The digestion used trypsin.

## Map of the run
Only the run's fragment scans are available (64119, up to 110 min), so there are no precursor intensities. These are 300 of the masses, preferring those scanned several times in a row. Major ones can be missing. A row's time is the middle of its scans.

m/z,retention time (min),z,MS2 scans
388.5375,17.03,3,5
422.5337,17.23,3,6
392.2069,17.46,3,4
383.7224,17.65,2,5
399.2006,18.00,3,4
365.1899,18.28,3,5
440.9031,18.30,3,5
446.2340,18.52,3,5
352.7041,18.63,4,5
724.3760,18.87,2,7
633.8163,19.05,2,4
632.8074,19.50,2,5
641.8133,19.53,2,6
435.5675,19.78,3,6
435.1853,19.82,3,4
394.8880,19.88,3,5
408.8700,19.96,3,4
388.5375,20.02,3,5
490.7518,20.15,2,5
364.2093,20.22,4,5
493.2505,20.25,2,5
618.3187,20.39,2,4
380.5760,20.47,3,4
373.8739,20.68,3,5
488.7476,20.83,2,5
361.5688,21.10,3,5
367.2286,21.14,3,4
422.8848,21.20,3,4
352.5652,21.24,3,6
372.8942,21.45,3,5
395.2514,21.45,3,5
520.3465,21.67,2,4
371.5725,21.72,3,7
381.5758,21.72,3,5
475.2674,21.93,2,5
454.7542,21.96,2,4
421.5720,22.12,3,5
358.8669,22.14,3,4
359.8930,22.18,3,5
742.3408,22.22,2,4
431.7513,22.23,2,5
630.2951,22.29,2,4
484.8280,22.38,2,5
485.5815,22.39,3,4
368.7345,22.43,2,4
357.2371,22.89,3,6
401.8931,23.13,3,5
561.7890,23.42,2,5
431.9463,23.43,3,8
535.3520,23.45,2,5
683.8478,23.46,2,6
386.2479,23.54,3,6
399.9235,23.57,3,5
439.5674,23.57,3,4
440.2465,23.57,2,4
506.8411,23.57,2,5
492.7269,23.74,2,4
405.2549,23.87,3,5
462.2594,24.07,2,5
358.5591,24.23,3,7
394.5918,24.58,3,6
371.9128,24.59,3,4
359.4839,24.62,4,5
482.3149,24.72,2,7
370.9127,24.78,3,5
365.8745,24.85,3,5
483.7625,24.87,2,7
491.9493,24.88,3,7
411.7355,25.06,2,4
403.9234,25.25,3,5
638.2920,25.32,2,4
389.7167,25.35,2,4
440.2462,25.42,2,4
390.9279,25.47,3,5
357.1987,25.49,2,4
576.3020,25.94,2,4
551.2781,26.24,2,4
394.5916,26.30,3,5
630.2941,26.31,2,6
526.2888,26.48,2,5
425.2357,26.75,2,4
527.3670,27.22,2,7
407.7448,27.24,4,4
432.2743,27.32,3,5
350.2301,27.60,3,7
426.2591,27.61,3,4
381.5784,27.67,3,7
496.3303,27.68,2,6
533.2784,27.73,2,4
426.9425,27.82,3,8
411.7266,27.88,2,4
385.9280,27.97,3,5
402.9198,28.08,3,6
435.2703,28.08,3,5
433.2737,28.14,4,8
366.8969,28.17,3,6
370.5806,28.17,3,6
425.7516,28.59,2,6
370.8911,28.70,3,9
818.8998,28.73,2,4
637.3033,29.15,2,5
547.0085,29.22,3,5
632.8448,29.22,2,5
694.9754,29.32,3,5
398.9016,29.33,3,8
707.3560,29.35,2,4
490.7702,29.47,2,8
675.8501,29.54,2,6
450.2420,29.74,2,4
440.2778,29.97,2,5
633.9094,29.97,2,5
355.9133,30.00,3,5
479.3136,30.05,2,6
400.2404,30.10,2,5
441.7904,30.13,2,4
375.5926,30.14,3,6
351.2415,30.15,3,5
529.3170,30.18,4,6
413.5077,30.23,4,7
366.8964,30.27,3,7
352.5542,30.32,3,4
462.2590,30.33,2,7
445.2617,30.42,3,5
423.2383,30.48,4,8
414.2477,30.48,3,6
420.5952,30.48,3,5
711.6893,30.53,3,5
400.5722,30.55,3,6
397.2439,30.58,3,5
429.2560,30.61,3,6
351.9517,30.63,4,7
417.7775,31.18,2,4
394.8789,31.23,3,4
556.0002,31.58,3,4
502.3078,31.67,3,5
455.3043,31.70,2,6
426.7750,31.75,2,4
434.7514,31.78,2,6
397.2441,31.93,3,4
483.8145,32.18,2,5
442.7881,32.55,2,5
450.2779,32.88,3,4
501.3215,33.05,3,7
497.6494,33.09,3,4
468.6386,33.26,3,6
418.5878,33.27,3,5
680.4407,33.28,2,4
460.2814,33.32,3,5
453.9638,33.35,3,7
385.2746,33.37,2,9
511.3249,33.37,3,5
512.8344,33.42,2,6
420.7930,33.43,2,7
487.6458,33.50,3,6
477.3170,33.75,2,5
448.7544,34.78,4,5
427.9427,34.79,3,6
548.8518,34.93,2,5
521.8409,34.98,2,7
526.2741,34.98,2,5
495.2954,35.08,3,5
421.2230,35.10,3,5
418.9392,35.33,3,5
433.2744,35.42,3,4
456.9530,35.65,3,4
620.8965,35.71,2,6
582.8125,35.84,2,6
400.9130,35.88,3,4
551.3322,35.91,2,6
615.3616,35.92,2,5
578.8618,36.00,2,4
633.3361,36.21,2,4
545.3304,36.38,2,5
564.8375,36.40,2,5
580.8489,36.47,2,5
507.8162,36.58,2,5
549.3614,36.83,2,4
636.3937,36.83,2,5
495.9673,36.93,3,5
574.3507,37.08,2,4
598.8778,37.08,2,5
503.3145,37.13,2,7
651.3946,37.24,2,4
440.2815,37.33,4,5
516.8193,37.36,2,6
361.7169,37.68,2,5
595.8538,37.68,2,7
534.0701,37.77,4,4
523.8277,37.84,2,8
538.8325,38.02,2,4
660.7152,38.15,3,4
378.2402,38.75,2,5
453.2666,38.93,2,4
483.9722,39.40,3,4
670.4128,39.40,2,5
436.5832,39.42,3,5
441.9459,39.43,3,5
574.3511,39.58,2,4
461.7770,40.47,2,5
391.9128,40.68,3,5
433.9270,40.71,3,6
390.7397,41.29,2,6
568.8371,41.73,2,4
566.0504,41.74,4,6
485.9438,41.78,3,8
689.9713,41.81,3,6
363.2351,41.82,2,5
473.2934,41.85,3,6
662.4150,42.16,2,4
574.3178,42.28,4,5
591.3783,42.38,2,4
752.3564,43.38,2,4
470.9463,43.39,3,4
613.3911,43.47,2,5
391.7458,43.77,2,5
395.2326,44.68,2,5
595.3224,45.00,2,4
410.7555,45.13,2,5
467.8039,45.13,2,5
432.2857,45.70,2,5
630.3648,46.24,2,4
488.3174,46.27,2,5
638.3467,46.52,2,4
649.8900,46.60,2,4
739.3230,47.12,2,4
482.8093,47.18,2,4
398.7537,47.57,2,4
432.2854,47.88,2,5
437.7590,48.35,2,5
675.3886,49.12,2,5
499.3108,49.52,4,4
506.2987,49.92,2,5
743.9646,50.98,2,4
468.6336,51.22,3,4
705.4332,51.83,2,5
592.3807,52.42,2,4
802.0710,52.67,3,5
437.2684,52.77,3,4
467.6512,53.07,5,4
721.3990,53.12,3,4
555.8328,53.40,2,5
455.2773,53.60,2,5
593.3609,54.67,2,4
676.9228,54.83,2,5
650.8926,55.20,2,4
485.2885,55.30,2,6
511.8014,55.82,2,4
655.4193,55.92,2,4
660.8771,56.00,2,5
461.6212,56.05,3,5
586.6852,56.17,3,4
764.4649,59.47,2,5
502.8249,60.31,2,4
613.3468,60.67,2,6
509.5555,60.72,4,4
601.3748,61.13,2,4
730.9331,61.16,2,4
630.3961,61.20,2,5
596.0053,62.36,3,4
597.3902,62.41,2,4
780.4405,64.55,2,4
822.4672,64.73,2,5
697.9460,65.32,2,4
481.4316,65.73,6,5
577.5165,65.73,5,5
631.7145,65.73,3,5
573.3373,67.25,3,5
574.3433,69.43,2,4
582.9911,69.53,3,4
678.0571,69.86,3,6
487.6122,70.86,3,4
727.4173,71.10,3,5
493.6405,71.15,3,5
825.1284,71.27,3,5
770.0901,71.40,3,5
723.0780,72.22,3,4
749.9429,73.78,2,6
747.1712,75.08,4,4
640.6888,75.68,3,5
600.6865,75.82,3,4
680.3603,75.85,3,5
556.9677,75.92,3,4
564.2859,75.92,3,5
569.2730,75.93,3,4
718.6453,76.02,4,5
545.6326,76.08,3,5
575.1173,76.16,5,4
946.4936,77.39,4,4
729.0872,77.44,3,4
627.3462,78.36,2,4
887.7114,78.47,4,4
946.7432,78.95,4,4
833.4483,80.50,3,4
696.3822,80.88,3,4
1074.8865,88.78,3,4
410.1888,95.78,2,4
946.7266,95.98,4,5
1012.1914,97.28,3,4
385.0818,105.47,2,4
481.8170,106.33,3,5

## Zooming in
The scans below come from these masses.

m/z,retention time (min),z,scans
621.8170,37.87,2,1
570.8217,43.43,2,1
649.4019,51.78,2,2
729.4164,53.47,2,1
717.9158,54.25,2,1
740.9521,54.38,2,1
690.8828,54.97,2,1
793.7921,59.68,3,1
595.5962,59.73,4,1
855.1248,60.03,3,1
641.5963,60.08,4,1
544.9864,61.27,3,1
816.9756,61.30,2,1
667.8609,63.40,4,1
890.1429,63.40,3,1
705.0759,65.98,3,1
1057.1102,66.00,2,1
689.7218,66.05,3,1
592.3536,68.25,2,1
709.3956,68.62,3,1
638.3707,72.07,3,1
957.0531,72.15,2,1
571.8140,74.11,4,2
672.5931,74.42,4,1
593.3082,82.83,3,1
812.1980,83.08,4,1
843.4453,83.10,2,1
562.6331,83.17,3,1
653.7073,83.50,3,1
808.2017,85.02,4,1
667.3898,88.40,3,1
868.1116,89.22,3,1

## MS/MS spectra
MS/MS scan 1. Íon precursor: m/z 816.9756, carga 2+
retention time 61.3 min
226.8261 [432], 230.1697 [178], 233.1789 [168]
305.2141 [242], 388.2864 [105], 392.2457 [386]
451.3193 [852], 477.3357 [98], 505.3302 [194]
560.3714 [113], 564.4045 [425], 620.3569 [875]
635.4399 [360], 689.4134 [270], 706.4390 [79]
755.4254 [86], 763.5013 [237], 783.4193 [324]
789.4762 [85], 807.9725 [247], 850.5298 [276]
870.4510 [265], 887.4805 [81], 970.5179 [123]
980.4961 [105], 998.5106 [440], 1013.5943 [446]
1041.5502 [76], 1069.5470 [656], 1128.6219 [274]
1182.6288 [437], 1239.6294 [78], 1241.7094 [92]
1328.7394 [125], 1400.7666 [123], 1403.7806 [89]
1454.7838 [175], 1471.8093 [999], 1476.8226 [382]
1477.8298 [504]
Annotated peaks: 451.3193: y1 +K(tmtpro) | 564.4045: y2 +L | 635.4399: y3 +A | 763.5013: y4 +Q | 850.5298: y5 +S | 1013.5943: y6 +Y | 1128.6219: y7 +D | 1241.7094: y8 +I | 392.2457: b1 +(tmtpro)-S | 505.3302: b2 +I | 620.3569: b3 +D | 783.4193: b4 +Y | 870.4510: b5 +S | 998.5106: b6 +Q | 1069.5470: b7 +A | 1182.6288: b8 +L | 980.4961: b6-H2O | 477.3357: a2 | 755.4254: a4 | 970.5179: a6 | 1041.5502: a7 | 807.9725: precursor-H2O^2 | 305.2141: cleaved tag
First choice: (tmtpro)-SIDYSQALK(tmtpro), confident

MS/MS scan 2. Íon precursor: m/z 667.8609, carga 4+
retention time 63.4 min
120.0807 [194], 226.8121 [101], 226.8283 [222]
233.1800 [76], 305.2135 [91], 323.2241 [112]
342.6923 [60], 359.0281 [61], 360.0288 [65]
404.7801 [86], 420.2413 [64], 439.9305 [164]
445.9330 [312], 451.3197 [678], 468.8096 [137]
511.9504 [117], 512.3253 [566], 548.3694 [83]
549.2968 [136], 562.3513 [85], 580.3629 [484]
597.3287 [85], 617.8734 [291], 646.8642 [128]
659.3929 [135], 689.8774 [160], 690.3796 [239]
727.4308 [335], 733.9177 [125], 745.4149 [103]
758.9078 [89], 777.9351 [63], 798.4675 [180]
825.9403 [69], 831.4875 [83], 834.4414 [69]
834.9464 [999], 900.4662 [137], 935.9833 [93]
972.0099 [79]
Annotated peaks: 451.3197: y1 +K(tmtpro) | 580.3629: y2 +E | 727.4308: y3 +F | 798.4675: y4 +A | 404.7801: b2^2 +(tmtpro)-AK(tmtpro) | 468.8096: b3^2 +Q | 512.3253: b4^2 +S | 617.8734: b6^2 +PN | 733.9177: b8^2 +TM | 834.9464: b10^2 +SD | 900.4662: b11^2 +M | 935.9833: b12^2 +A | 562.3513: y2-H2O | 659.3929: b7-H2O^2 | 825.9403: b10-H2O^2 | 120.0807: immonium F | 305.2135: cleaved tag
First choice: (tmtpro)-AK(tmtpro)QSPNTMSDMAAFEK(tmtpro), confident

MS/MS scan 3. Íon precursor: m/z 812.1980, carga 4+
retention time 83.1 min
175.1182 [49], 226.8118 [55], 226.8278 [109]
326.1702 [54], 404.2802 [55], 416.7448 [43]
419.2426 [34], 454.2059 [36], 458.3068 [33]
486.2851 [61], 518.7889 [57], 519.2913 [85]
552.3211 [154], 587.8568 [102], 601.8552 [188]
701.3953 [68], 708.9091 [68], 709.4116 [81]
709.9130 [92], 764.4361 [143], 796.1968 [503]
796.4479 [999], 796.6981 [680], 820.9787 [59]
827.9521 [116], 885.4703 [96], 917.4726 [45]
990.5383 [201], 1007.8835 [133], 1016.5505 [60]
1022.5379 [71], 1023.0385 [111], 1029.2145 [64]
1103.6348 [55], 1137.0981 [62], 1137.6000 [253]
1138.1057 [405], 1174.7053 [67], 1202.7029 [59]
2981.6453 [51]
Annotated peaks: 175.1182: y1 +R | 917.4726: y16^2 | 1022.5379: y18^2 +PI | 416.7448: b4^2 | 1103.6348: b7 +LTG | 552.3211: b7^2 | 1202.7029: b8 +V | 601.8552: b8^2 | 764.4361: b11^2 +PID | 820.9787: b12^2 +I | 885.4703: y16-CH4SO^2 | 990.5383: y18-CH4SO^2 | 1174.7053: a8 | 796.1968: precursor-CH4SO^4 | 796.4479: precursor-CH4SO^4 M+1 | 796.6981: precursor-CH4SO^4 M+2 | 1023.0385: y18^2 M+1
First choice: (tmtpro)-RIEELTGVPIDIISTGPDRTETM(ox)ILR, probable

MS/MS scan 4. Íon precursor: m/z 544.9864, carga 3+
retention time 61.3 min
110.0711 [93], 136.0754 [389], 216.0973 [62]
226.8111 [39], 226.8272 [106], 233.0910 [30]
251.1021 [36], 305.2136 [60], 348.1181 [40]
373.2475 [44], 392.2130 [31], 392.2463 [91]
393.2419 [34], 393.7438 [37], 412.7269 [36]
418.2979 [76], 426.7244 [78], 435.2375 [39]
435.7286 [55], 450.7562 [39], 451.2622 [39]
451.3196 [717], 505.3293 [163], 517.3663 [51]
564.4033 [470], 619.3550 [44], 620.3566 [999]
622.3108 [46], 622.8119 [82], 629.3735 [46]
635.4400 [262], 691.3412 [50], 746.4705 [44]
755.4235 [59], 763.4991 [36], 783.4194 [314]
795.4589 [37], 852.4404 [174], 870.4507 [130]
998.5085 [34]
The same neutral mass as scan 1, at another charge and at about the same time. Shared peaks include scan 1's b3, b4, b5, b6, y1, y2, y3 and y4.
Annotated peaks: 451.3196: y1 +K(tmtpro) | 564.4033: y2 +L | 635.4400: y3 +A | 763.4991: y4 +Q | 392.2463: b1 +(tmtpro)-S | 505.3293: b2 +I | 620.3566: b3 +D | 783.4194: b4 +Y | 870.4507: b5 +S | 998.5085: b6 +Q | 746.4705: y4-NH3 | 852.4404: b5-H2O | 755.4235: a4 | 216.0973: SQ internal | 233.0910: YS-H2O internal | 251.1021: YS internal | 136.0754: immonium Y | 305.2136: cleaved tag
First choice: (tmtpro)-SIDYSQALK(tmtpro), confident

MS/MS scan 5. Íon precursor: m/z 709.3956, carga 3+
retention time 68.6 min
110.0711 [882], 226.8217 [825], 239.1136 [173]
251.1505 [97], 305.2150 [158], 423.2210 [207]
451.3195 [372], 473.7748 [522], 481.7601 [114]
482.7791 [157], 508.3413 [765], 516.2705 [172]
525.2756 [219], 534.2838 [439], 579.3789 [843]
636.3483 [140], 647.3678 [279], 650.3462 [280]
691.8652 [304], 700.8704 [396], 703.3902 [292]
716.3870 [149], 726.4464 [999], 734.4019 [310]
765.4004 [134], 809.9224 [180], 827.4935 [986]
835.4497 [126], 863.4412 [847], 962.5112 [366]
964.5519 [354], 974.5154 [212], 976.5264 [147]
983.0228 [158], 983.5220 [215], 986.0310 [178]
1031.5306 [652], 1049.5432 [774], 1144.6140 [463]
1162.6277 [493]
Annotated peaks: 451.3195: y1 +K(tmtpro) | 508.3413: y2 +G | 579.3789: y3 +A | 726.4464: y4 +F | 827.4935: y5 +T | 964.5519: y6 +H | 482.7791: y6^2 | 534.2838: b2 +(tmtpro)-ND | 647.3678: b3 +L | 734.4019: b4 +S | 863.4412: b5 +E | 962.5112: b6 +V | 1049.5432: b7 +S | 1162.6277: b8 +L | 650.3462: b9^2 +H | 700.8704: b10^2 +T | 809.9224: b12^2 +FA | 473.7748: y6-H2O^2 | 516.2705: b2-H2O | 716.3870: b4-H2O | 1031.5306: b7-H2O | 1144.6140: b8-H2O | 691.8652: b10-H2O^2 | 765.4004: b11-H2O^2 | 835.4497: a5 | 703.3902: precursor-H2O^3 | 239.1136: HT internal | 251.1505: LH internal | 110.0711: immonium H | 305.2150: cleaved tag
First choice: (tmtpro)-NDLSEVSLHTFAGK(tmtpro), confident

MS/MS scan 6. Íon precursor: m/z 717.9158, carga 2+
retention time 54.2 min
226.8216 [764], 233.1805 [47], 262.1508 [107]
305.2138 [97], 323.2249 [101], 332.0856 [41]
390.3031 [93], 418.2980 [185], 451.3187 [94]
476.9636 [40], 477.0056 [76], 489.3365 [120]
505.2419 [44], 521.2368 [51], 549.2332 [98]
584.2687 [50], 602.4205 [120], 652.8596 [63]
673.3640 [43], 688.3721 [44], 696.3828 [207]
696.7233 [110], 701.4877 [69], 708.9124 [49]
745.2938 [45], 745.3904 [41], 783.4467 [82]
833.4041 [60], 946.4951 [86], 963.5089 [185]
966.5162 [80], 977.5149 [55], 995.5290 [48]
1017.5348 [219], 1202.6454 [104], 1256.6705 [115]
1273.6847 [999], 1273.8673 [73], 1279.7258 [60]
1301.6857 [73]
Annotated peaks: 262.1508: y2 +SR | 505.2419: y4 +NE | 833.4041: y7 +VQT | 946.4951: y8 +I | 1017.5348: y9 +A | 418.2980: b1 +(tmtpro)-I | 489.3365: b2 +A | 602.4205: b3 +I | 701.4877: b4 +V | 390.3031: a1 | 708.9124: precursor-H2O^2 | 305.2138: cleaved tag
First choice: (tmtpro)-IAIVQTNESR, confident

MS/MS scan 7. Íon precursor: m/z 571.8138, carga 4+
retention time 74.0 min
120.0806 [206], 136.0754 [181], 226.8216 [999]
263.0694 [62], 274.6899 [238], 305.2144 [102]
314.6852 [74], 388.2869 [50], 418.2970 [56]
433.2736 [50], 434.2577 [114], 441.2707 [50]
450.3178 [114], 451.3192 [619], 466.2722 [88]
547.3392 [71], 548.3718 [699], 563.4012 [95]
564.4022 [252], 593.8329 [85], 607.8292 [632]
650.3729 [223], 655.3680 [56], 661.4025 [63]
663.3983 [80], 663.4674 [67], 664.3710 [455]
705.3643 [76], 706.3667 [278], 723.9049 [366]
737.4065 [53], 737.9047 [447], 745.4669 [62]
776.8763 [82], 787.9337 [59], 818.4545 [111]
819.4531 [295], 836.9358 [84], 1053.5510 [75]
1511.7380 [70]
Annotated peaks: 451.3192: y1 +K(tmtpro) | 548.3718: y2 +P | 274.6899: y2^2 | 663.3983: y3 +D | 434.2577: b1 +(tmtpro)-E | 547.3392: b2 +I | 466.2722: b5^2 +PMR | 607.8292: b8^2 +PGQ(deam) | 664.3710: b9^2 +L | 737.9047: b10^2 +F | 1053.5510: y6-NH3 | 655.3680: b9-H2O^2 | 263.0694: M(ox)D internal | 120.0806: immonium F | 305.2144: cleaved tag
First choice: (tmtpro)-EIPMRPGQ(deam)LFM(ox)DPK(tmtpro), probable

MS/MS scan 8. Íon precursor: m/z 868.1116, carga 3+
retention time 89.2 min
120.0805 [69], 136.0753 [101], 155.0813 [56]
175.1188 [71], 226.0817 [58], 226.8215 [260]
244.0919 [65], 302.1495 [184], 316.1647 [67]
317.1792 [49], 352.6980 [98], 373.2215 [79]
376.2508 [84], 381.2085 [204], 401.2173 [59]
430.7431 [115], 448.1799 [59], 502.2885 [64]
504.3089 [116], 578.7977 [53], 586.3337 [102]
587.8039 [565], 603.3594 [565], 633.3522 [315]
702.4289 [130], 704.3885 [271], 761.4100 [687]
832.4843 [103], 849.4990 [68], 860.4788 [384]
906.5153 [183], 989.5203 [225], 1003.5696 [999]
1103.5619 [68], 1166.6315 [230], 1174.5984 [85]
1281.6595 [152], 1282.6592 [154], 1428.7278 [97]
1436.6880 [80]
Annotated peaks: 175.1188: y1 +R | 603.3594: y5 | 702.4289: y6 +V | 849.4990: y7 +F | 906.5153: y8 +G | 1003.5696: y9 +P | 502.2885: y9^2 | 1166.6315: y10 +Y | 1281.6595: y11 +D | 1428.7278: y12 +F | 376.2508: b1 +(tmtpro)-A | 504.3089: b2 +Q | 633.3522: b3 +E | 704.3885: b4 +A | 761.4100: b5 +G | 860.4788: b6 +V | 989.5203: b7 +E | 1103.5619: b8 +N | 1174.5984: b9 +A | 1436.6880: b11 +FD | 586.3337: y5-NH3 | 832.4843: a6 | 155.0813: PG internal | 226.0817: EN-H2O internal | 244.0919: EN internal | 302.1495: PGF internal | 316.1647: PAF internal | 401.2173: PGFV internal | 448.1799: NAFD internal | 120.0805: immonium F | 136.0753: immonium Y | 1282.6592: y11 M+1
First choice: (tmtpro)-AQEAGVENAFDYPGFVPAFIR, confident

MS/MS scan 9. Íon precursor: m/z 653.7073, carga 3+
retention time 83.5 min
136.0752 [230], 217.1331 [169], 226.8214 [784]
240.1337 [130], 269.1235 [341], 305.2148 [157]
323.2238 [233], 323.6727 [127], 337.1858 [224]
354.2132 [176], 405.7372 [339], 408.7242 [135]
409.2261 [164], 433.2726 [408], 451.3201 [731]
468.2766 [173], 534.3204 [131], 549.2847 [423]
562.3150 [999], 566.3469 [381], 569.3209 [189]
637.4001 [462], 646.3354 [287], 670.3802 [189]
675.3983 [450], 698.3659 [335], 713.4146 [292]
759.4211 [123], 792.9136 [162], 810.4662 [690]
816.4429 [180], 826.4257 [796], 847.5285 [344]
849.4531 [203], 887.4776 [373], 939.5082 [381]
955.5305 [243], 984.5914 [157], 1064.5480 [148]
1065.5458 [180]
Annotated peaks: 451.3201: y1 +K(tmtpro) | 566.3469: y2 +D | 713.4146: y3 +F | 810.4662: y4 +P | 405.7372: y4^2 | 468.2766: b1 +(tmtpro)-Y | 569.3209: b2 +T | 698.3659: b3 +E | 826.4257: b4 +Q | 939.5082: b5 +L | 136.0752: immonium Y | 305.2148: cleaved tag
First choice: (tmtpro)-YTEQLPLPFDK(tmtpro), confident

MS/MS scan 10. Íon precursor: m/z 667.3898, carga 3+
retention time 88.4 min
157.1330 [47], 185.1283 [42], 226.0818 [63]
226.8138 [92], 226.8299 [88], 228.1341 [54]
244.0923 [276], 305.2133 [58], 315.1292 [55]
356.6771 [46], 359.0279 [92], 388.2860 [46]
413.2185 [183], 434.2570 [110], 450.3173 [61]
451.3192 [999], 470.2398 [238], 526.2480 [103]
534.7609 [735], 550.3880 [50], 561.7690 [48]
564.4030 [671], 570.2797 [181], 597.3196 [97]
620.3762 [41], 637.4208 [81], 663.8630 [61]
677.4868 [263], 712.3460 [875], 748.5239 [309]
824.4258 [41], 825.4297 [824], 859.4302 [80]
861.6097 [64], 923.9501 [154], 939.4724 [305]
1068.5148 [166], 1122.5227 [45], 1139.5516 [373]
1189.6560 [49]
Annotated peaks: 451.3192: y1 +K(tmtpro) | 564.4030: y2 +L | 677.4868: y3 +L | 748.5239: y4 +A | 861.6097: y5 +I | 434.2570: b1 +(tmtpro)-Q(deam) | 597.3196: b2 +Y | 712.3460: b3 +D | 825.4297: b4 +I | 939.4724: b5 +N | 1068.5148: b6 +E | 1139.5516: b7 +A | 1122.5227: b7-NH3 | 157.1330: AI-CO internal | 185.1283: AI internal | 226.0818: NE-H2O internal | 228.1341: IN internal | 244.0923: NE internal | 315.1292: NEA internal | 305.2133: cleaved tag
First choice: (tmtpro)-Q(deam)YDINEAIALLK(tmtpro), confident

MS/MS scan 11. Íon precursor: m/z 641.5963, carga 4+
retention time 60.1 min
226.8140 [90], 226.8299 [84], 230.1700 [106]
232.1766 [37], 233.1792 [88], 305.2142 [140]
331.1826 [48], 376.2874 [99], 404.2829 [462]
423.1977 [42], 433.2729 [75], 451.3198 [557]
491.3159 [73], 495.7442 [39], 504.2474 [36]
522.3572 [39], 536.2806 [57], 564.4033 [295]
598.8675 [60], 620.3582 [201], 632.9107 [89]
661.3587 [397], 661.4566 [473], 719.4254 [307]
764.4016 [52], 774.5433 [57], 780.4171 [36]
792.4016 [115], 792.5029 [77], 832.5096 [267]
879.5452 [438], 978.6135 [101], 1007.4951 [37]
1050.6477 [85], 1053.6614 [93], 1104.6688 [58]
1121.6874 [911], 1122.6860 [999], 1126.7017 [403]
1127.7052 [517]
Annotated peaks: 451.3198: y1 +K(tmtpro) | 564.4033: y2 +I | 661.4566: y3 +P | 774.5433: y4 +L | 598.8675: y8^2 | 433.2729: b1 +(tmtpro)-Q | 661.3587: b5 | 792.4016: b6 +M | 1007.4951: b8 +QS | 764.4016: a6 | 423.1977: PTSH internal | 536.2806: PTSHL internal | 305.2142: cleaved tag
First choice: (tmtpro)-QGGGGMQSMQTPTSHLPIK(tmtpro), confident

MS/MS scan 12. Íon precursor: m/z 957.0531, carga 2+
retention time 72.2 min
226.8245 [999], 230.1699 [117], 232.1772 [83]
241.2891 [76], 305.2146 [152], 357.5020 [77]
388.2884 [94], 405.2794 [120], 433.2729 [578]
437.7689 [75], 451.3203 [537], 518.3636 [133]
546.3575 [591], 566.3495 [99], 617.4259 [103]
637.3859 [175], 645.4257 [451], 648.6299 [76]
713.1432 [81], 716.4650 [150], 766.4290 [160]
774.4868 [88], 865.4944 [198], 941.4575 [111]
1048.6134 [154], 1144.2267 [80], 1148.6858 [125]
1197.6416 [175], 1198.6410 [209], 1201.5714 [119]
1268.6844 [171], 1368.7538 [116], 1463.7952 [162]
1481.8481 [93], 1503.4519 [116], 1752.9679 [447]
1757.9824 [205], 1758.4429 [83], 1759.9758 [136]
Annotated peaks: 451.3203: y1 +K(tmtpro) | 566.3495: y2 +D | 637.3859: y3 +A | 766.4290: y4 +E | 865.4944: y5 +V | 1197.6416: y8 +GFQ | 1268.6844: y9 +A | 433.2729: b1 +(tmtpro)-Q | 546.3575: b2 +L | 645.4257: b3 +V | 716.4650: b4 +A | 1048.6134: b7 +GFQ | 1463.7952: y11-NH3 | 405.2794: a1 | 518.3636: a2 | 617.4259: a3 | 305.2146: cleaved tag | 1198.6410: y8 M+1
First choice: (tmtpro)-QLVAGFQVEADK(tmtpro), confident

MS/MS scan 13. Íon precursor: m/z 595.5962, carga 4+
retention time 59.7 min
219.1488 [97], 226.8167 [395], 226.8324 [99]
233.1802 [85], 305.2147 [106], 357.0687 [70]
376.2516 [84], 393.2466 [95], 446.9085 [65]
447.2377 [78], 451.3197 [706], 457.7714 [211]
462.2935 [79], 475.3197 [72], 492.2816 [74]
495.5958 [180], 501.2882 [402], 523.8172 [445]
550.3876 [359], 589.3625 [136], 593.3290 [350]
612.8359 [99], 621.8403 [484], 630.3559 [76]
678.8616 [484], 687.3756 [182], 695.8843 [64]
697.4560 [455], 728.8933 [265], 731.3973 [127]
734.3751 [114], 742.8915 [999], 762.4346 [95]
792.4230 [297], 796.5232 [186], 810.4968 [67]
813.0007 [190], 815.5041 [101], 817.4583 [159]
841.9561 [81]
Annotated peaks: 451.3197: y1 +K(tmtpro) | 550.3876: y2 +V | 697.4560: y3 +F | 796.5232: y4 +V | 457.7714: b6^2 | 501.2882: b7^2 +S | 593.3290: b9^2 +PS | 621.8403: b10^2 +G | 678.8616: b11^2 +N | 742.8915: b12^2 +Q | 792.4230: b13^2 +V | 841.9561: b14^2 +V | 630.3559: b3-NH3 | 492.2816: b7-H2O^2 | 612.8359: b10-H2O^2 | 734.3751: b12-NH3^2 | 305.2147: cleaved tag
First choice: (tmtpro)-GREPAVSPSGNQVVFVK(tmtpro), confident

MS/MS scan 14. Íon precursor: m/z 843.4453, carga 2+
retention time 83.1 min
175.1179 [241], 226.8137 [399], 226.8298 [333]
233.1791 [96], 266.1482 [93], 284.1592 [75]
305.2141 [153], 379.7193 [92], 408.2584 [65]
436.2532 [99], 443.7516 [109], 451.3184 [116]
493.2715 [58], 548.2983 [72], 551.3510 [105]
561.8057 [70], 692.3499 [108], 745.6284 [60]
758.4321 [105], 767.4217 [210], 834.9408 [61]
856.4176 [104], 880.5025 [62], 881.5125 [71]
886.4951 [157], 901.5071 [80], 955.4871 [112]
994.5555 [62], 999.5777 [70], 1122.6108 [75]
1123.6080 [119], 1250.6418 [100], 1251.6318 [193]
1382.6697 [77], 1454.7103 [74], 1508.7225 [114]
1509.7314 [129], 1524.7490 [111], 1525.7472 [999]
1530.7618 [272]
Annotated peaks: 175.1179: y1 +R | 901.5071: y8 | 1250.6418: y11 +GYE | 436.2532: b1 +(tmtpro)-M | 493.2715: b2 +G | 856.4176: b5 +YEA | 955.4871: b6 +V | 408.2584: a1 | 834.9408: precursor-NH3^2 | 305.2141: cleaved tag
First choice: (tmtpro)-MGYEAVQSLLDR, confident

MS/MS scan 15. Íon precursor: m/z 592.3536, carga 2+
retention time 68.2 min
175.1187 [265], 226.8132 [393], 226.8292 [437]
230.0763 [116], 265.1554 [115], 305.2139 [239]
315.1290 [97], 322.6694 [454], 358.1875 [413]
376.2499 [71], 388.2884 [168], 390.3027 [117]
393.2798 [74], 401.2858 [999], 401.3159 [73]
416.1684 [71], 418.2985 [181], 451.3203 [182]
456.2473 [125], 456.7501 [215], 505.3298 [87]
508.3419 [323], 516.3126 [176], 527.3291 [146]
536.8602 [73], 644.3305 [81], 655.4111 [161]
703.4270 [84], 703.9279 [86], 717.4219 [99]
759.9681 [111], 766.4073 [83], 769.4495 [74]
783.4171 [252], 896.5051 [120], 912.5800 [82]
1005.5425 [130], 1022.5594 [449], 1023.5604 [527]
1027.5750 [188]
Annotated peaks: 175.1187: y1 +R | 401.2858: y3 +LL | 516.3126: y4 +N(deam) | 766.4073: y6 +SY | 418.2985: b1 +(tmtpro)-I | 505.3298: b2 +S | 783.4171: b4 +YN(deam) | 896.5051: b5 +L | 390.3027: a1 | 305.2139: cleaved tag
First choice: (tmtpro)-ISYN(deam)LLR, confident

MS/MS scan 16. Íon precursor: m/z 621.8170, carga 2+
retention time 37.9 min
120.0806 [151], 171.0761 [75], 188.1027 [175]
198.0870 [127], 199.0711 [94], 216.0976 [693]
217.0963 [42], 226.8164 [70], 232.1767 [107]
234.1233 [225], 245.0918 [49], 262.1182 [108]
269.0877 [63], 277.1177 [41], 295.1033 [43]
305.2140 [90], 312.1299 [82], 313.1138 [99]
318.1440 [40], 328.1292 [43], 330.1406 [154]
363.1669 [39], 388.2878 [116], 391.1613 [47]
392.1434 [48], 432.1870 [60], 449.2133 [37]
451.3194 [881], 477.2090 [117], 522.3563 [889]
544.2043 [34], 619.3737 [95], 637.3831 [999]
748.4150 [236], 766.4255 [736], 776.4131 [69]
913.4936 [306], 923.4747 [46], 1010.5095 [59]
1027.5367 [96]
Annotated peaks: 451.3194: y1 +K(tmtpro) | 522.3563: y2 +A | 637.3831: y3 +D | 766.4255: y4 +E | 913.4936: y5 +F | 1027.5367: y6 +N | 216.0976: b2 +NT | 330.1406: b3 +N | 477.2090: b4 +F | 619.3737: y3-H2O | 748.4150: y4-H2O | 1010.5095: y6-NH3 | 198.0870: b2-H2O | 199.0711: b2-NH3 | 312.1299: b3-H2O | 313.1138: b3-NH3 | 188.1027: a2 | 449.2133: a4 | 234.1233: NF-CO internal | 262.1182: NF internal | 277.1177: FE internal | 363.1669: TNF internal | 391.1613: NFE internal | 392.1434: FED internal | 120.0806: immonium F | 305.2140: cleaved tag
First choice: NTNFEDAK(tmtpro), confident

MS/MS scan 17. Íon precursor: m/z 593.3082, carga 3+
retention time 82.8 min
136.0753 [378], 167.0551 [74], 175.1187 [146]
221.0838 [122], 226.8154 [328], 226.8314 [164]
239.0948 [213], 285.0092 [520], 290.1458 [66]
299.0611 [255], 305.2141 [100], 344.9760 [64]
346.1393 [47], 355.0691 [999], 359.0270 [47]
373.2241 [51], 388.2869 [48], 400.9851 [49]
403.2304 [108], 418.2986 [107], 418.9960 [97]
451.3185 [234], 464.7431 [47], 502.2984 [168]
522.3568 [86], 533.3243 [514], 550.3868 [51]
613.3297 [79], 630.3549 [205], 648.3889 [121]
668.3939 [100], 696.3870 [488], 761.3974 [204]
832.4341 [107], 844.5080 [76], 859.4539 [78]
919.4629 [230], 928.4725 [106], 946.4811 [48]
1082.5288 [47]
Annotated peaks: 175.1187: y1 +R | 290.1458: y2 +D | 403.2304: y3 +L | 502.2984: y4 +V | 630.3549: y5 +Q | 761.3974: y6 +M | 832.4341: y7 +A | 919.4629: y8 +S | 1082.5288: y9 +Y | 418.2986: b1 +(tmtpro)-L | 533.3243: b2 +D | 696.3870: b3 +Y | 859.4539: b4 +Y | 946.4811: b5 +S | 613.3297: y5-NH3 | 928.4725: b5-H2O | 668.3939: a3 | 136.0753: immonium Y | 305.2141: cleaved tag
First choice: (tmtpro)-LDYYSAMQVLDR, confident

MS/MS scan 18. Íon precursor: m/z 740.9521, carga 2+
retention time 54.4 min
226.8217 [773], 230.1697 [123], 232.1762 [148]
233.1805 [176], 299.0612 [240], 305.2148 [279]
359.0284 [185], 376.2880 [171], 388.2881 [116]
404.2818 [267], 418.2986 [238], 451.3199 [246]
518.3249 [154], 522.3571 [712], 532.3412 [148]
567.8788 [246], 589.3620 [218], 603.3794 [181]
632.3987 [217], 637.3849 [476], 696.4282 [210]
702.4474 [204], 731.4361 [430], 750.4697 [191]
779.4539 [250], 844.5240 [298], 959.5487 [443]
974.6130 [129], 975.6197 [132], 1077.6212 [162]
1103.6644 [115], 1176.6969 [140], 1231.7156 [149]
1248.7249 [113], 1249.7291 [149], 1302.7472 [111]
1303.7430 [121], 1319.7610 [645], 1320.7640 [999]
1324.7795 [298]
Annotated peaks: 451.3199: y1 +K(tmtpro) | 522.3571: y2 +A | 637.3849: y3 +N(deam) | 750.4697: y4 +I | 418.2986: b1 +(tmtpro)-L | 532.3412: b2 +N | 603.3794: b3 +A | 731.4361: b4 +Q | 844.5240: b5 +I | 959.5487: b6 +N(deam) | 305.2148: cleaved tag
First choice: (tmtpro)-LNAQIN(deam)AK(tmtpro), confident

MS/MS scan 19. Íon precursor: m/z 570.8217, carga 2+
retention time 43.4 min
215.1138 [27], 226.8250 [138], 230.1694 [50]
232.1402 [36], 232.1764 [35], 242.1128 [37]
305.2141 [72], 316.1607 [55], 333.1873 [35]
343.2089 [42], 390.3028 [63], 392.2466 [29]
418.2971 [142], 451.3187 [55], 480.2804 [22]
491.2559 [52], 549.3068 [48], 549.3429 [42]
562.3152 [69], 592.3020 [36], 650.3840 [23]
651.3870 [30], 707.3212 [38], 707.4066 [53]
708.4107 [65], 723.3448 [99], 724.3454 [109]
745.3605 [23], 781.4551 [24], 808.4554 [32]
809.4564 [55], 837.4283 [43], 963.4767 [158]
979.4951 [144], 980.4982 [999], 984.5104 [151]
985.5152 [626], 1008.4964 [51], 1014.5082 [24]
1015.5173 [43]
Annotated peaks: 232.1402: y2 +GR | 333.1873: y3 +T | 491.2559: y5 +GT | 592.3020: y6 +T | 723.3448: y7 +M | 418.2971: b1 +(tmtpro)-I | 549.3429: b2 +M | 650.3840: b3 +T | 707.4066: b4 +G | 808.4554: b5 +T | 215.1138: y2-NH3 | 316.1607: y3-NH3 | 390.3028: a1 | 305.2141: cleaved tag
First choice: (tmtpro)-IMTGTTGR, confident

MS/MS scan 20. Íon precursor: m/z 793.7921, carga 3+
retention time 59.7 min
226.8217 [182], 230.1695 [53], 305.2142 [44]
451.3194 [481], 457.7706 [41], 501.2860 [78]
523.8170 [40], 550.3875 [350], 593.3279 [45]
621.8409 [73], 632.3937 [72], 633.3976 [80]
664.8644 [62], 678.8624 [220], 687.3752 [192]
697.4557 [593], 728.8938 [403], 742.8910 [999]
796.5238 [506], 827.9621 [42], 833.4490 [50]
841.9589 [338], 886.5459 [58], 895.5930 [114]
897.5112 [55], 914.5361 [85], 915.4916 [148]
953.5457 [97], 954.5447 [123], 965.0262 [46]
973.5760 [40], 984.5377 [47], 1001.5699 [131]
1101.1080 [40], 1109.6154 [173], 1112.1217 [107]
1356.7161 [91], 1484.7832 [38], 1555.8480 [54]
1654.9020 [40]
The same neutral mass as scan 13, in a different charge state and at about the same time. Recurring here: scan 13's b10^2, b11^2, b12^2, b14^2, y1, y2, y3 and y4.
Annotated peaks: 451.3194: y1 +K(tmtpro) | 550.3875: y2 +V | 697.4557: y3 +F | 796.5238: y4 +V | 895.5930: y5 +V | 914.5361: b6 | 457.7706: b6^2 | 1001.5699: b7 +S | 501.2860: b7^2 | 593.3279: b9^2 +PS | 621.8409: b10^2 +G | 1356.7161: b11 +N | 678.8624: b11^2 | 1484.7832: b12 +Q | 742.8910: b12^2 | 841.9589: b14^2 +VV | 915.4916: b15^2 +F | 965.0262: b16^2 +V | 897.5112: b6-NH3 | 984.5377: b7-NH3 | 833.4490: b14-NH3^2 | 886.5459: a6 | 973.5760: a7 | 305.2142: cleaved tag
First choice: (tmtpro)-GREPAVSPSGNQVVFVK(tmtpro), confident

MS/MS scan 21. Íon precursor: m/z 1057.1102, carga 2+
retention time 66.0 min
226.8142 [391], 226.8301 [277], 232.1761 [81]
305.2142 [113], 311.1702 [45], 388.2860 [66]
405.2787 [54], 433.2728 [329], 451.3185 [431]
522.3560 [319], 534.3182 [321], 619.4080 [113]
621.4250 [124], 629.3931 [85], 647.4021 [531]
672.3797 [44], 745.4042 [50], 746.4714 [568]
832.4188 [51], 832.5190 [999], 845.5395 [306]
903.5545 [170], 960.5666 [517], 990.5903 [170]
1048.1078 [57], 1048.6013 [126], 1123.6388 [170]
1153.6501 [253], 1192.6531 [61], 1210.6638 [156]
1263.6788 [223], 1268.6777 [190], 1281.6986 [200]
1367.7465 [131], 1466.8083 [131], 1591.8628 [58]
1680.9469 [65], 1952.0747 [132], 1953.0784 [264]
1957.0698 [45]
Annotated peaks: 451.3185: y1 +K(tmtpro) | 522.3560: y2 +A | 621.4250: y3 +V | 832.5190: y5 +PN | 903.5545: y6 +A | 990.5903: y7 +S | 1153.6501: y8 +Y | 1268.6777: y9 +D | 1367.7465: y10 +V | 1466.8083: y11 +V | 1680.9469: y13 +TI | 433.2728: b1 +(tmtpro)-Q | 534.3182: b2 +T | 647.4021: b3 +I | 746.4714: b4 +V | 845.5395: b5 +V | 960.5666: b6 +D | 1123.6388: b7 +Y | 1210.6638: b8 +S | 1281.6986: b9 +A | 1591.8628: b12 +PNV | 629.3931: b3-H2O | 1192.6531: b8-H2O | 1263.6788: b9-H2O | 405.2787: a1 | 619.4080: a3 | 1048.1078: precursor-H2O^2 | 1048.6013: precursor-NH3^2 | 311.1702: PNV internal | 305.2142: cleaved tag
First choice: (tmtpro)-QTIVVDYSAPNVAK(tmtpro), confident

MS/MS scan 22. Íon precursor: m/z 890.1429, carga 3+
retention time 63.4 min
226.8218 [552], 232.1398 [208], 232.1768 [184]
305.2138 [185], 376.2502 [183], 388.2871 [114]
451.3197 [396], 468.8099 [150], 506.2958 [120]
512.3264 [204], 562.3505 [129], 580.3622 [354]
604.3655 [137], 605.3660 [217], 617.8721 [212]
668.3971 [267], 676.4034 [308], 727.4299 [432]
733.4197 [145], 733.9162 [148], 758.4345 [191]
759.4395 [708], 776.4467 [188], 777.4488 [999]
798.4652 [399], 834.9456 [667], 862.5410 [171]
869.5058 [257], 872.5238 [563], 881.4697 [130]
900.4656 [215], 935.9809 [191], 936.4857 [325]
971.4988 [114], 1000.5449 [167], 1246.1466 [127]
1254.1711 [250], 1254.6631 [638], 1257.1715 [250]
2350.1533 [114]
Same neutral mass as scan 2, in a different charge state and at about the same time. Recurring here: that scan's b8^2, b10^2, b11^2, b12^2, y1, y2, y3 and y4.
Annotated peaks: 451.3197: y1 +K(tmtpro) | 580.3622: y2 +E | 727.4299: y3 +F | 798.4652: y4 +A | 869.5058: y5 +A | 1000.5449: y6 +M | 376.2502: b1 +(tmtpro)-A | 468.8099: b3^2 +K(tmtpro)Q | 512.3264: b4^2 +S | 617.8721: b6^2 +PN | 668.3971: b7^2 +T | 733.9162: b8^2 +M | 834.9456: b10^2 +SD | 900.4656: b11^2 +M | 935.9809: b12^2 +A | 971.4988: b13^2 +A | 562.3505: y2-H2O | 305.2138: cleaved tag | 936.4857: b12^2 M+1
First choice: (tmtpro)-AK(tmtpro)QSPNTMSDMAAFEK(tmtpro), confident

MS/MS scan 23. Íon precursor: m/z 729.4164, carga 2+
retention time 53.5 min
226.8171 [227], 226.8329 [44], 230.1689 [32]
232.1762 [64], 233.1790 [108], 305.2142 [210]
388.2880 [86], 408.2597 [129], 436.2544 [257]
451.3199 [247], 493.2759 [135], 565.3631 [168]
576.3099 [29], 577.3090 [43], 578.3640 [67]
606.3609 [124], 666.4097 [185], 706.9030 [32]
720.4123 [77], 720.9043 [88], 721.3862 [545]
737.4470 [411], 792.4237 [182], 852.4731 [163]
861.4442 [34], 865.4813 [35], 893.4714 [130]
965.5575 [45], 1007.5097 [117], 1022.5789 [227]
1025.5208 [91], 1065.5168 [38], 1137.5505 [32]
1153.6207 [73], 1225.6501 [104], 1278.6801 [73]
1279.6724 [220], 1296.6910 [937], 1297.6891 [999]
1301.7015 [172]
Annotated peaks: 451.3199: y1 +K(tmtpro) | 565.3631: y2 +N | 666.4097: y3 +T | 737.4470: y4 +A | 852.4731: y5 +D | 965.5575: y6 +L | 1022.5789: y7 +G | 436.2544: b1 +(tmtpro)-M | 493.2759: b2 +G | 606.3609: b3 +L | 721.3862: b4 +D | 792.4237: b5 +A | 893.4714: b6 +T | 1007.5097: b7 +N | 408.2597: a1 | 578.3640: a3 | 865.4813: a6 | 720.4123: precursor-H2O^2 | 720.9043: precursor-NH3^2 | 305.2142: cleaved tag
First choice: (tmtpro)-MGLDATNK(tmtpro), confident

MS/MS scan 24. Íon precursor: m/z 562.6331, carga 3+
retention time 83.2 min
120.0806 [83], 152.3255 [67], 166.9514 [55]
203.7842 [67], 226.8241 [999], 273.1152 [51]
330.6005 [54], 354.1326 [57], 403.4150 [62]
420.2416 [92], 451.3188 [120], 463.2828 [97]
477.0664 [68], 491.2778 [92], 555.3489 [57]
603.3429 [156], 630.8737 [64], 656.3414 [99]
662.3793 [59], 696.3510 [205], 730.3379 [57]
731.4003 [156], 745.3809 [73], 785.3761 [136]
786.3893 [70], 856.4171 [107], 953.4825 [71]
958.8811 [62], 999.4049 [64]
Annotated peaks: 603.3429: y5 | 731.4003: y6 +Q | 656.3414: b3 +(tmtpro)-MGY | 785.3761: b4 +E | 856.4171: b5 +A | 273.1152: y2-NH3
First choice: (tmtpro)-MGYEAVQSLLDR, probable

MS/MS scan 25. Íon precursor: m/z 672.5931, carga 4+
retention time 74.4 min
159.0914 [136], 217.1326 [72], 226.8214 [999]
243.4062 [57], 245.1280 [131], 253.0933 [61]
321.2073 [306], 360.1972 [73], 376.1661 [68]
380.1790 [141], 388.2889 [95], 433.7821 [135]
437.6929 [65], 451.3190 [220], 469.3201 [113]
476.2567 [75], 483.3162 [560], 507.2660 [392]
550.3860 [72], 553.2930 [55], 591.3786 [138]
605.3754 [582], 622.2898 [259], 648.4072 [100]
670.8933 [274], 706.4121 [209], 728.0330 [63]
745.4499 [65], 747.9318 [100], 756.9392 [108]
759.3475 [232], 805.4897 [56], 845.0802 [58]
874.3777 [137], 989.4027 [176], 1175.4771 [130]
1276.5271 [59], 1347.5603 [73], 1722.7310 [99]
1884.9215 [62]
Annotated peaks: 360.1972: y3 +GQR | 507.2660: y4 +F | 622.2898: y5 +D | 759.3475: y6 +H | 380.1790: y6^2 | 874.3777: y7 +D | 437.6929: y7^2 | 989.4027: y8 +D | 1175.4771: y9 +W | 1276.5271: y10 +T | 1347.5603: y11 +A | 1722.7310: y14 +PFM | 433.7821: b2^2 +(tmtpro)-EK(tmtpro) | 483.3162: b3^2 +V | 605.3754: b5^2 +PF | 670.8933: b6^2 +M | 706.4121: b7^2 +A | 756.9392: b8^2 +T | 747.9318: b8-H2O^2 | 217.1326: PF-CO internal | 245.1280: PF internal | 253.0933: DH internal | 376.1661: PFM internal | 159.0914: immonium W
First choice: (tmtpro)-EK(tmtpro)VPFMATWDDHDFGQR, confident

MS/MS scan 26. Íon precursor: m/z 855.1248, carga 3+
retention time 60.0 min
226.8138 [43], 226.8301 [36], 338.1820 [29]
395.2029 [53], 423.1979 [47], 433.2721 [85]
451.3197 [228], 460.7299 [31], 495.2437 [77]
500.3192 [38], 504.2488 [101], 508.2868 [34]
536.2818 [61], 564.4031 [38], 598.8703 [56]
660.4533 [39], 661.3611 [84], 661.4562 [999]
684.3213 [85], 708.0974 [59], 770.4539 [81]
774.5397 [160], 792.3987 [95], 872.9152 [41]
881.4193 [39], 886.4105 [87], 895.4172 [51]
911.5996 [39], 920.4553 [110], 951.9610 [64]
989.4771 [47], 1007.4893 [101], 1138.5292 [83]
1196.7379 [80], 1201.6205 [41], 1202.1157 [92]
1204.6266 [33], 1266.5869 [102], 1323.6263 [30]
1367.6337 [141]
The same neutral mass as scan 11, in a different charge state and at about the same time. Recurring here: scan 11's b5, b6, b8, y1, y2, y3, y4 and y8^2.
Annotated peaks: 451.3197: y1 +K(tmtpro) | 564.4031: y2 +I | 661.4562: y3 +P | 774.5397: y4 +L | 911.5996: y5 +H | 1196.7379: y8 +PTS | 598.8703: y8^2 | 433.2721: b1 +(tmtpro)-Q | 661.3611: b5 | 792.3987: b6 +M | 920.4553: b7 +Q | 1007.4893: b8 +S | 1138.5292: b9 +M | 1266.5869: b10 +Q | 1367.6337: b11 +T | 895.4172: b15^2 | 951.9610: b16^2 +L | 989.4771: b8-H2O | 886.4105: b15-H2O^2 | 338.1820: SHL internal | 423.1979: PTSH internal | 536.2818: PTSHL internal
First choice: (tmtpro)-QGGGGMQSMQTPTSHLPIK(tmtpro), confident

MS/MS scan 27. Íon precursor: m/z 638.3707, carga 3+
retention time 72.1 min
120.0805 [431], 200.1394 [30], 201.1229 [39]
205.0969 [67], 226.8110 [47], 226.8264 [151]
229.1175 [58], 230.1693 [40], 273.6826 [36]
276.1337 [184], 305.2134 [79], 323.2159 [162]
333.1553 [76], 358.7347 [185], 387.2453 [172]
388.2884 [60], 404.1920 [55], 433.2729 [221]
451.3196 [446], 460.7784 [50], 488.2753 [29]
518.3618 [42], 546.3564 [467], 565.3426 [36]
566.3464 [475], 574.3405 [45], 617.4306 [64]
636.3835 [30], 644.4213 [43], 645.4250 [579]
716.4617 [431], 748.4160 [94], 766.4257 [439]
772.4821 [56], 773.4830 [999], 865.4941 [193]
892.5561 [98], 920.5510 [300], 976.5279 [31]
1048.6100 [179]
The same neutral mass as scan 12, in a different charge state and at about the same time. Shared peaks include that scan's b2, b3, b4, b7, y1, y2, y4 and y5.
Annotated peaks: 451.3196: y1 +K(tmtpro) | 566.3464: y2 +D | 766.4257: y4 +EA | 865.4941: y5 +V | 433.2729: b1 +(tmtpro)-Q | 546.3564: b2 +L | 645.4250: b3 +V | 716.4617: b4 +A | 773.4830: b5 +G | 920.5510: b6 +F | 1048.6100: b7 +Q | 748.4160: y4-H2O | 976.5279: y6-NH3 | 488.2753: y6-H2O^2 | 518.3618: a2 | 617.4306: a3 | 892.5561: a6 | 201.1229: VE-CO internal | 205.0969: GF internal | 229.1175: VE internal | 276.1337: FQ internal | 333.1553: GFQ internal | 404.1920: AGFQ internal | 120.0805: immonium F | 305.2134: cleaved tag
First choice: (tmtpro)-QLVAGFQVEADK(tmtpro), confident

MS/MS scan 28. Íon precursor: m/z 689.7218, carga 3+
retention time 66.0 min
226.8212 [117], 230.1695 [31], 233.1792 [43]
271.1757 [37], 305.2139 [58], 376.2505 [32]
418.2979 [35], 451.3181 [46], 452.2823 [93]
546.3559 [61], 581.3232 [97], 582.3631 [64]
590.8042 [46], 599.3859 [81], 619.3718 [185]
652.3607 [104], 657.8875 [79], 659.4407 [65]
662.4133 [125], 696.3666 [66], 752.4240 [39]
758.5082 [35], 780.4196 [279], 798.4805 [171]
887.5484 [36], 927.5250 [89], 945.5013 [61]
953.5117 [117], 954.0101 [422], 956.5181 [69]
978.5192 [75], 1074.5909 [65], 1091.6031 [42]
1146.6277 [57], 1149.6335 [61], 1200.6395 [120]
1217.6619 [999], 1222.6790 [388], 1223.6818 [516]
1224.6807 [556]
Annotated peaks: 696.3666: y6 | 590.8042: y10^2 | 376.2505: b1 +(tmtpro)-A | 546.3559: b3 +AV | 659.4407: b4 +L | 758.5082: b5 +V | 887.5484: b6 +E | 305.2139: cleaved tag
First choice: (tmtpro)-AAVLVEVNRDYVTASR, probable
Looks chimeric with: (tmtpro)-FEAQPTLLR, charge 2, m/z 689.90; its peaks: 581.3232: b2 | 599.3859: y5 | 652.3607: b3 | 780.4196: b4 | 798.4805: y7 | 927.5250: y8 | 978.5192: b6 | 1091.6031: b7

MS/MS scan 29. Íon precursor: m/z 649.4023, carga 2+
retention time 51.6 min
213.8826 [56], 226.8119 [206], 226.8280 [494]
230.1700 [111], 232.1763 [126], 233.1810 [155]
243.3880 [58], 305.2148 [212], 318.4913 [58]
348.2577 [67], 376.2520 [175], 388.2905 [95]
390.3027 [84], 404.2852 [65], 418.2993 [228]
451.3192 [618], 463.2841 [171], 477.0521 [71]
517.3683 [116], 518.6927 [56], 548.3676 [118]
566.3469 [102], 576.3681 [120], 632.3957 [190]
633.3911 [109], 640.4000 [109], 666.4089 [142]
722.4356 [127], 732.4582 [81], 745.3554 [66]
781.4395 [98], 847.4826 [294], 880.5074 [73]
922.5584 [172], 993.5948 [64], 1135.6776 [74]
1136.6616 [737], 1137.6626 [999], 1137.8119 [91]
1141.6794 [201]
Annotated peaks: 451.3192: y1 +K(tmtpro) | 566.3469: y2 +D | 722.4356: y4 +GV | 922.5584: y6 +SL | 376.2520: b1 +(tmtpro)-A | 463.2841: b2 +S | 576.3681: b3 +L | 633.3911: b4 +G | 732.4582: b5 +V | 847.4826: b6 +D | 348.2577: a1 | 548.3676: a3 | 640.4000: precursor-H2O^2 | 305.2148: cleaved tag
First choice: (tmtpro)-ASLGVDK(tmtpro), confident

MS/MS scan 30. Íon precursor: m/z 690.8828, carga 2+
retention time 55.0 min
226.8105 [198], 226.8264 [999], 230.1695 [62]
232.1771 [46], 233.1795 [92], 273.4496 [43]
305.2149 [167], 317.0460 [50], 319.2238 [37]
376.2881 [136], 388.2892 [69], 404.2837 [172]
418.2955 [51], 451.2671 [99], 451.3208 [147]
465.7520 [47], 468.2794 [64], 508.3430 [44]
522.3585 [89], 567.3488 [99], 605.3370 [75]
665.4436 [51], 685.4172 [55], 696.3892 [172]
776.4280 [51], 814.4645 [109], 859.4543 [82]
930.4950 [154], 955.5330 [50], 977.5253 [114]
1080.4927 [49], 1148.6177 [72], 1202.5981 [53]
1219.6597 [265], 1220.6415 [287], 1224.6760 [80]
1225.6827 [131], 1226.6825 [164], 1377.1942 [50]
Annotated peaks: 451.2671: y3 +IYR | 776.4280: y6 +PLD | 468.2794: b1 +(tmtpro)-Y | 605.3370: b2 +H | 930.4950: b5 +PLD | 465.7520: b5^2 | 305.2149: cleaved tag
First choice: (tmtpro)-YHPLDIYR, probable

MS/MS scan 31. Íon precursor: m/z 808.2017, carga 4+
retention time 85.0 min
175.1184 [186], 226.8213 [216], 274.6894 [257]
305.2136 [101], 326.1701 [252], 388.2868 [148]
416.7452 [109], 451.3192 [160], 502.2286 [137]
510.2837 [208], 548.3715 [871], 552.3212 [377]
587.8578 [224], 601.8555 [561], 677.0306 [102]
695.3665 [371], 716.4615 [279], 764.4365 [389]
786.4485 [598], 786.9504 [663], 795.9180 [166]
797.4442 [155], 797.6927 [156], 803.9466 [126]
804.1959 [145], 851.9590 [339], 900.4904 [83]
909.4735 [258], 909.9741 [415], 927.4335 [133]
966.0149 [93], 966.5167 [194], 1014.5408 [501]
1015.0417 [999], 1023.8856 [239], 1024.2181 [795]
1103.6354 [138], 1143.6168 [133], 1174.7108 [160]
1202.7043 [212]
Relative to scan 3, the neutral mass is about 15.99 Da lighter. The peaks in common include scan 3's b4^2, b7, b7^2, b8, b8^2, b11^2 and y1. Moved by the same mass, divided by the ion's charge: scan 3's y16^2 to 909.4735, y18^2 to 1014.5408.
Annotated peaks: 175.1184: y1 +R | 510.2837: y8^2 | 695.3665: y12^2 | 851.9590: y15^2 +IIS | 909.4735: y16^2 +D | 966.0149: y17^2 +I | 1014.5408: y18^2 +P | 416.7452: b4^2 | 1103.6354: b7 +LTG | 552.3212: b7^2 | 1202.7043: b8 +V | 601.8555: b8^2 | 764.4365: b11^2 +PID | 1174.7108: a8 | 803.9466: precursor-NH3^4 | 326.1701: PID internal | 305.2136: cleaved tag | 804.1959: precursor-NH3^4 M+1 | 909.9741: y16^2 M+1 | 966.5167: y17^2 M+1 | 1015.0417: y18^2 M+1
First choice: (tmtpro)-RIEELTGVPIDIISTGPDRTETMILR, probable

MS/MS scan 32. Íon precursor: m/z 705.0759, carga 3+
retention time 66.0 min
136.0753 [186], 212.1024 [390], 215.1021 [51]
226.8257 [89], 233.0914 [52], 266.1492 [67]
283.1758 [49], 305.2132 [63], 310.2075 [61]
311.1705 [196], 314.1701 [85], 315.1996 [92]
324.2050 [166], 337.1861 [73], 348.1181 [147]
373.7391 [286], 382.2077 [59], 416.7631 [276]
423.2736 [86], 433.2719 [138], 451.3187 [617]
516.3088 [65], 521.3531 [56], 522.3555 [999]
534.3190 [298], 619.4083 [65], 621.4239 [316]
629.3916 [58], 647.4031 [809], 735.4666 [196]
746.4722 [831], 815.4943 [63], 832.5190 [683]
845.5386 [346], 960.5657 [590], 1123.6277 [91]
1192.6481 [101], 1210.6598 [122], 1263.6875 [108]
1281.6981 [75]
Same neutral mass as scan 21, at another charge and at about the same time. The peaks in common include scan 21's b6, b7, b8, b9, y1, y2, y3 and y5.
Annotated peaks: 451.3187: y1 +K(tmtpro) | 522.3555: y2 +A | 621.4239: y3 +V | 735.4666: y4 +N | 832.5190: y5 +P | 416.7631: y5^2 | 433.2719: b1 +(tmtpro)-Q | 534.3190: b2 +T | 647.4031: b3 +I | 746.4722: b4 +V | 845.5386: b5 +V | 960.5657: b6 +D | 1123.6277: b7 +Y | 1210.6598: b8 +S | 1281.6981: b9 +A | 815.4943: y5-NH3 | 516.3088: b2-H2O | 629.3916: b3-H2O | 1192.6481: b8-H2O | 1263.6875: b9-H2O | 619.4083: a3 | 212.1024: PN internal | 215.1021: VD internal | 311.1705: PNV internal | 314.1701: VVD internal | 382.2077: APNV internal | 136.0753: immonium Y | 305.2132: cleaved tag
First choice: (tmtpro)-QTIVVDYSAPNVAK(tmtpro), confident

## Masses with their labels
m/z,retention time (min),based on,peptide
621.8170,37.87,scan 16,NTNFEDAK(tmtpro)
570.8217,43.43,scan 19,(tmtpro)-IMTGTTGR
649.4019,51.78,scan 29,(tmtpro)-ASLGVDK(tmtpro)
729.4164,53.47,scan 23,(tmtpro)-MGLDATNK(tmtpro)
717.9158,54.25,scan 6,(tmtpro)-IAIVQTNESR
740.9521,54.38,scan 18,(tmtpro)-LNAQIN(deam)AK(tmtpro)
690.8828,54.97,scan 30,(tmtpro)-YHPLDIYR
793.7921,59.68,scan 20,(tmtpro)-GREPAVSPSGNQVVFVK(tmtpro)
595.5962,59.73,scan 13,(tmtpro)-GREPAVSPSGNQVVFVK(tmtpro)
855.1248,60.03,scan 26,(tmtpro)-QGGGGMQSMQTPTSHLPIK(tmtpro)
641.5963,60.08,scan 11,(tmtpro)-QGGGGMQSMQTPTSHLPIK(tmtpro)
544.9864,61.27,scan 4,(tmtpro)-SIDYSQALK(tmtpro)
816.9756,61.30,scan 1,(tmtpro)-SIDYSQALK(tmtpro)
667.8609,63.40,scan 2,(tmtpro)-AK(tmtpro)QSPNTMSDMAAFEK(tmtpro)
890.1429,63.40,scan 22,(tmtpro)-AK(tmtpro)QSPNTMSDMAAFEK(tmtpro)
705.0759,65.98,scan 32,(tmtpro)-QTIVVDYSAPNVAK(tmtpro)
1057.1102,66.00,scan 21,(tmtpro)-QTIVVDYSAPNVAK(tmtpro)
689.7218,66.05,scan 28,(tmtpro)-AAVLVEVNRDYVTASR
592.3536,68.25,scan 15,(tmtpro)-ISYN(deam)LLR
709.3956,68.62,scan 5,(tmtpro)-NDLSEVSLHTFAGK(tmtpro)
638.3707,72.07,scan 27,(tmtpro)-QLVAGFQVEADK(tmtpro)
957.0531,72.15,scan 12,(tmtpro)-QLVAGFQVEADK(tmtpro)
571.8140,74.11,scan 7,(tmtpro)-EIPMRPGQ(deam)LFM(ox)DPK(tmtpro)
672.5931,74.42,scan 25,(tmtpro)-EK(tmtpro)VPFMATWDDHDFGQR
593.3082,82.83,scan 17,(tmtpro)-LDYYSAMQVLDR
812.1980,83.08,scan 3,(tmtpro)-RIEELTGVPIDIISTGPDRTETM(ox)ILR
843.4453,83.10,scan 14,(tmtpro)-MGYEAVQSLLDR
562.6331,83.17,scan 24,(tmtpro)-MGYEAVQSLLDR
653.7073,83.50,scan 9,(tmtpro)-YTEQLPLPFDK(tmtpro)
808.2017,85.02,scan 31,(tmtpro)-RIEELTGVPIDIISTGPDRTETMILR
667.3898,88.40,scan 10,(tmtpro)-Q(deam)YDINEAIALLK(tmtpro)
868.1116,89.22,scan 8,(tmtpro)-AQEAGVENAFDYPGFVPAFIR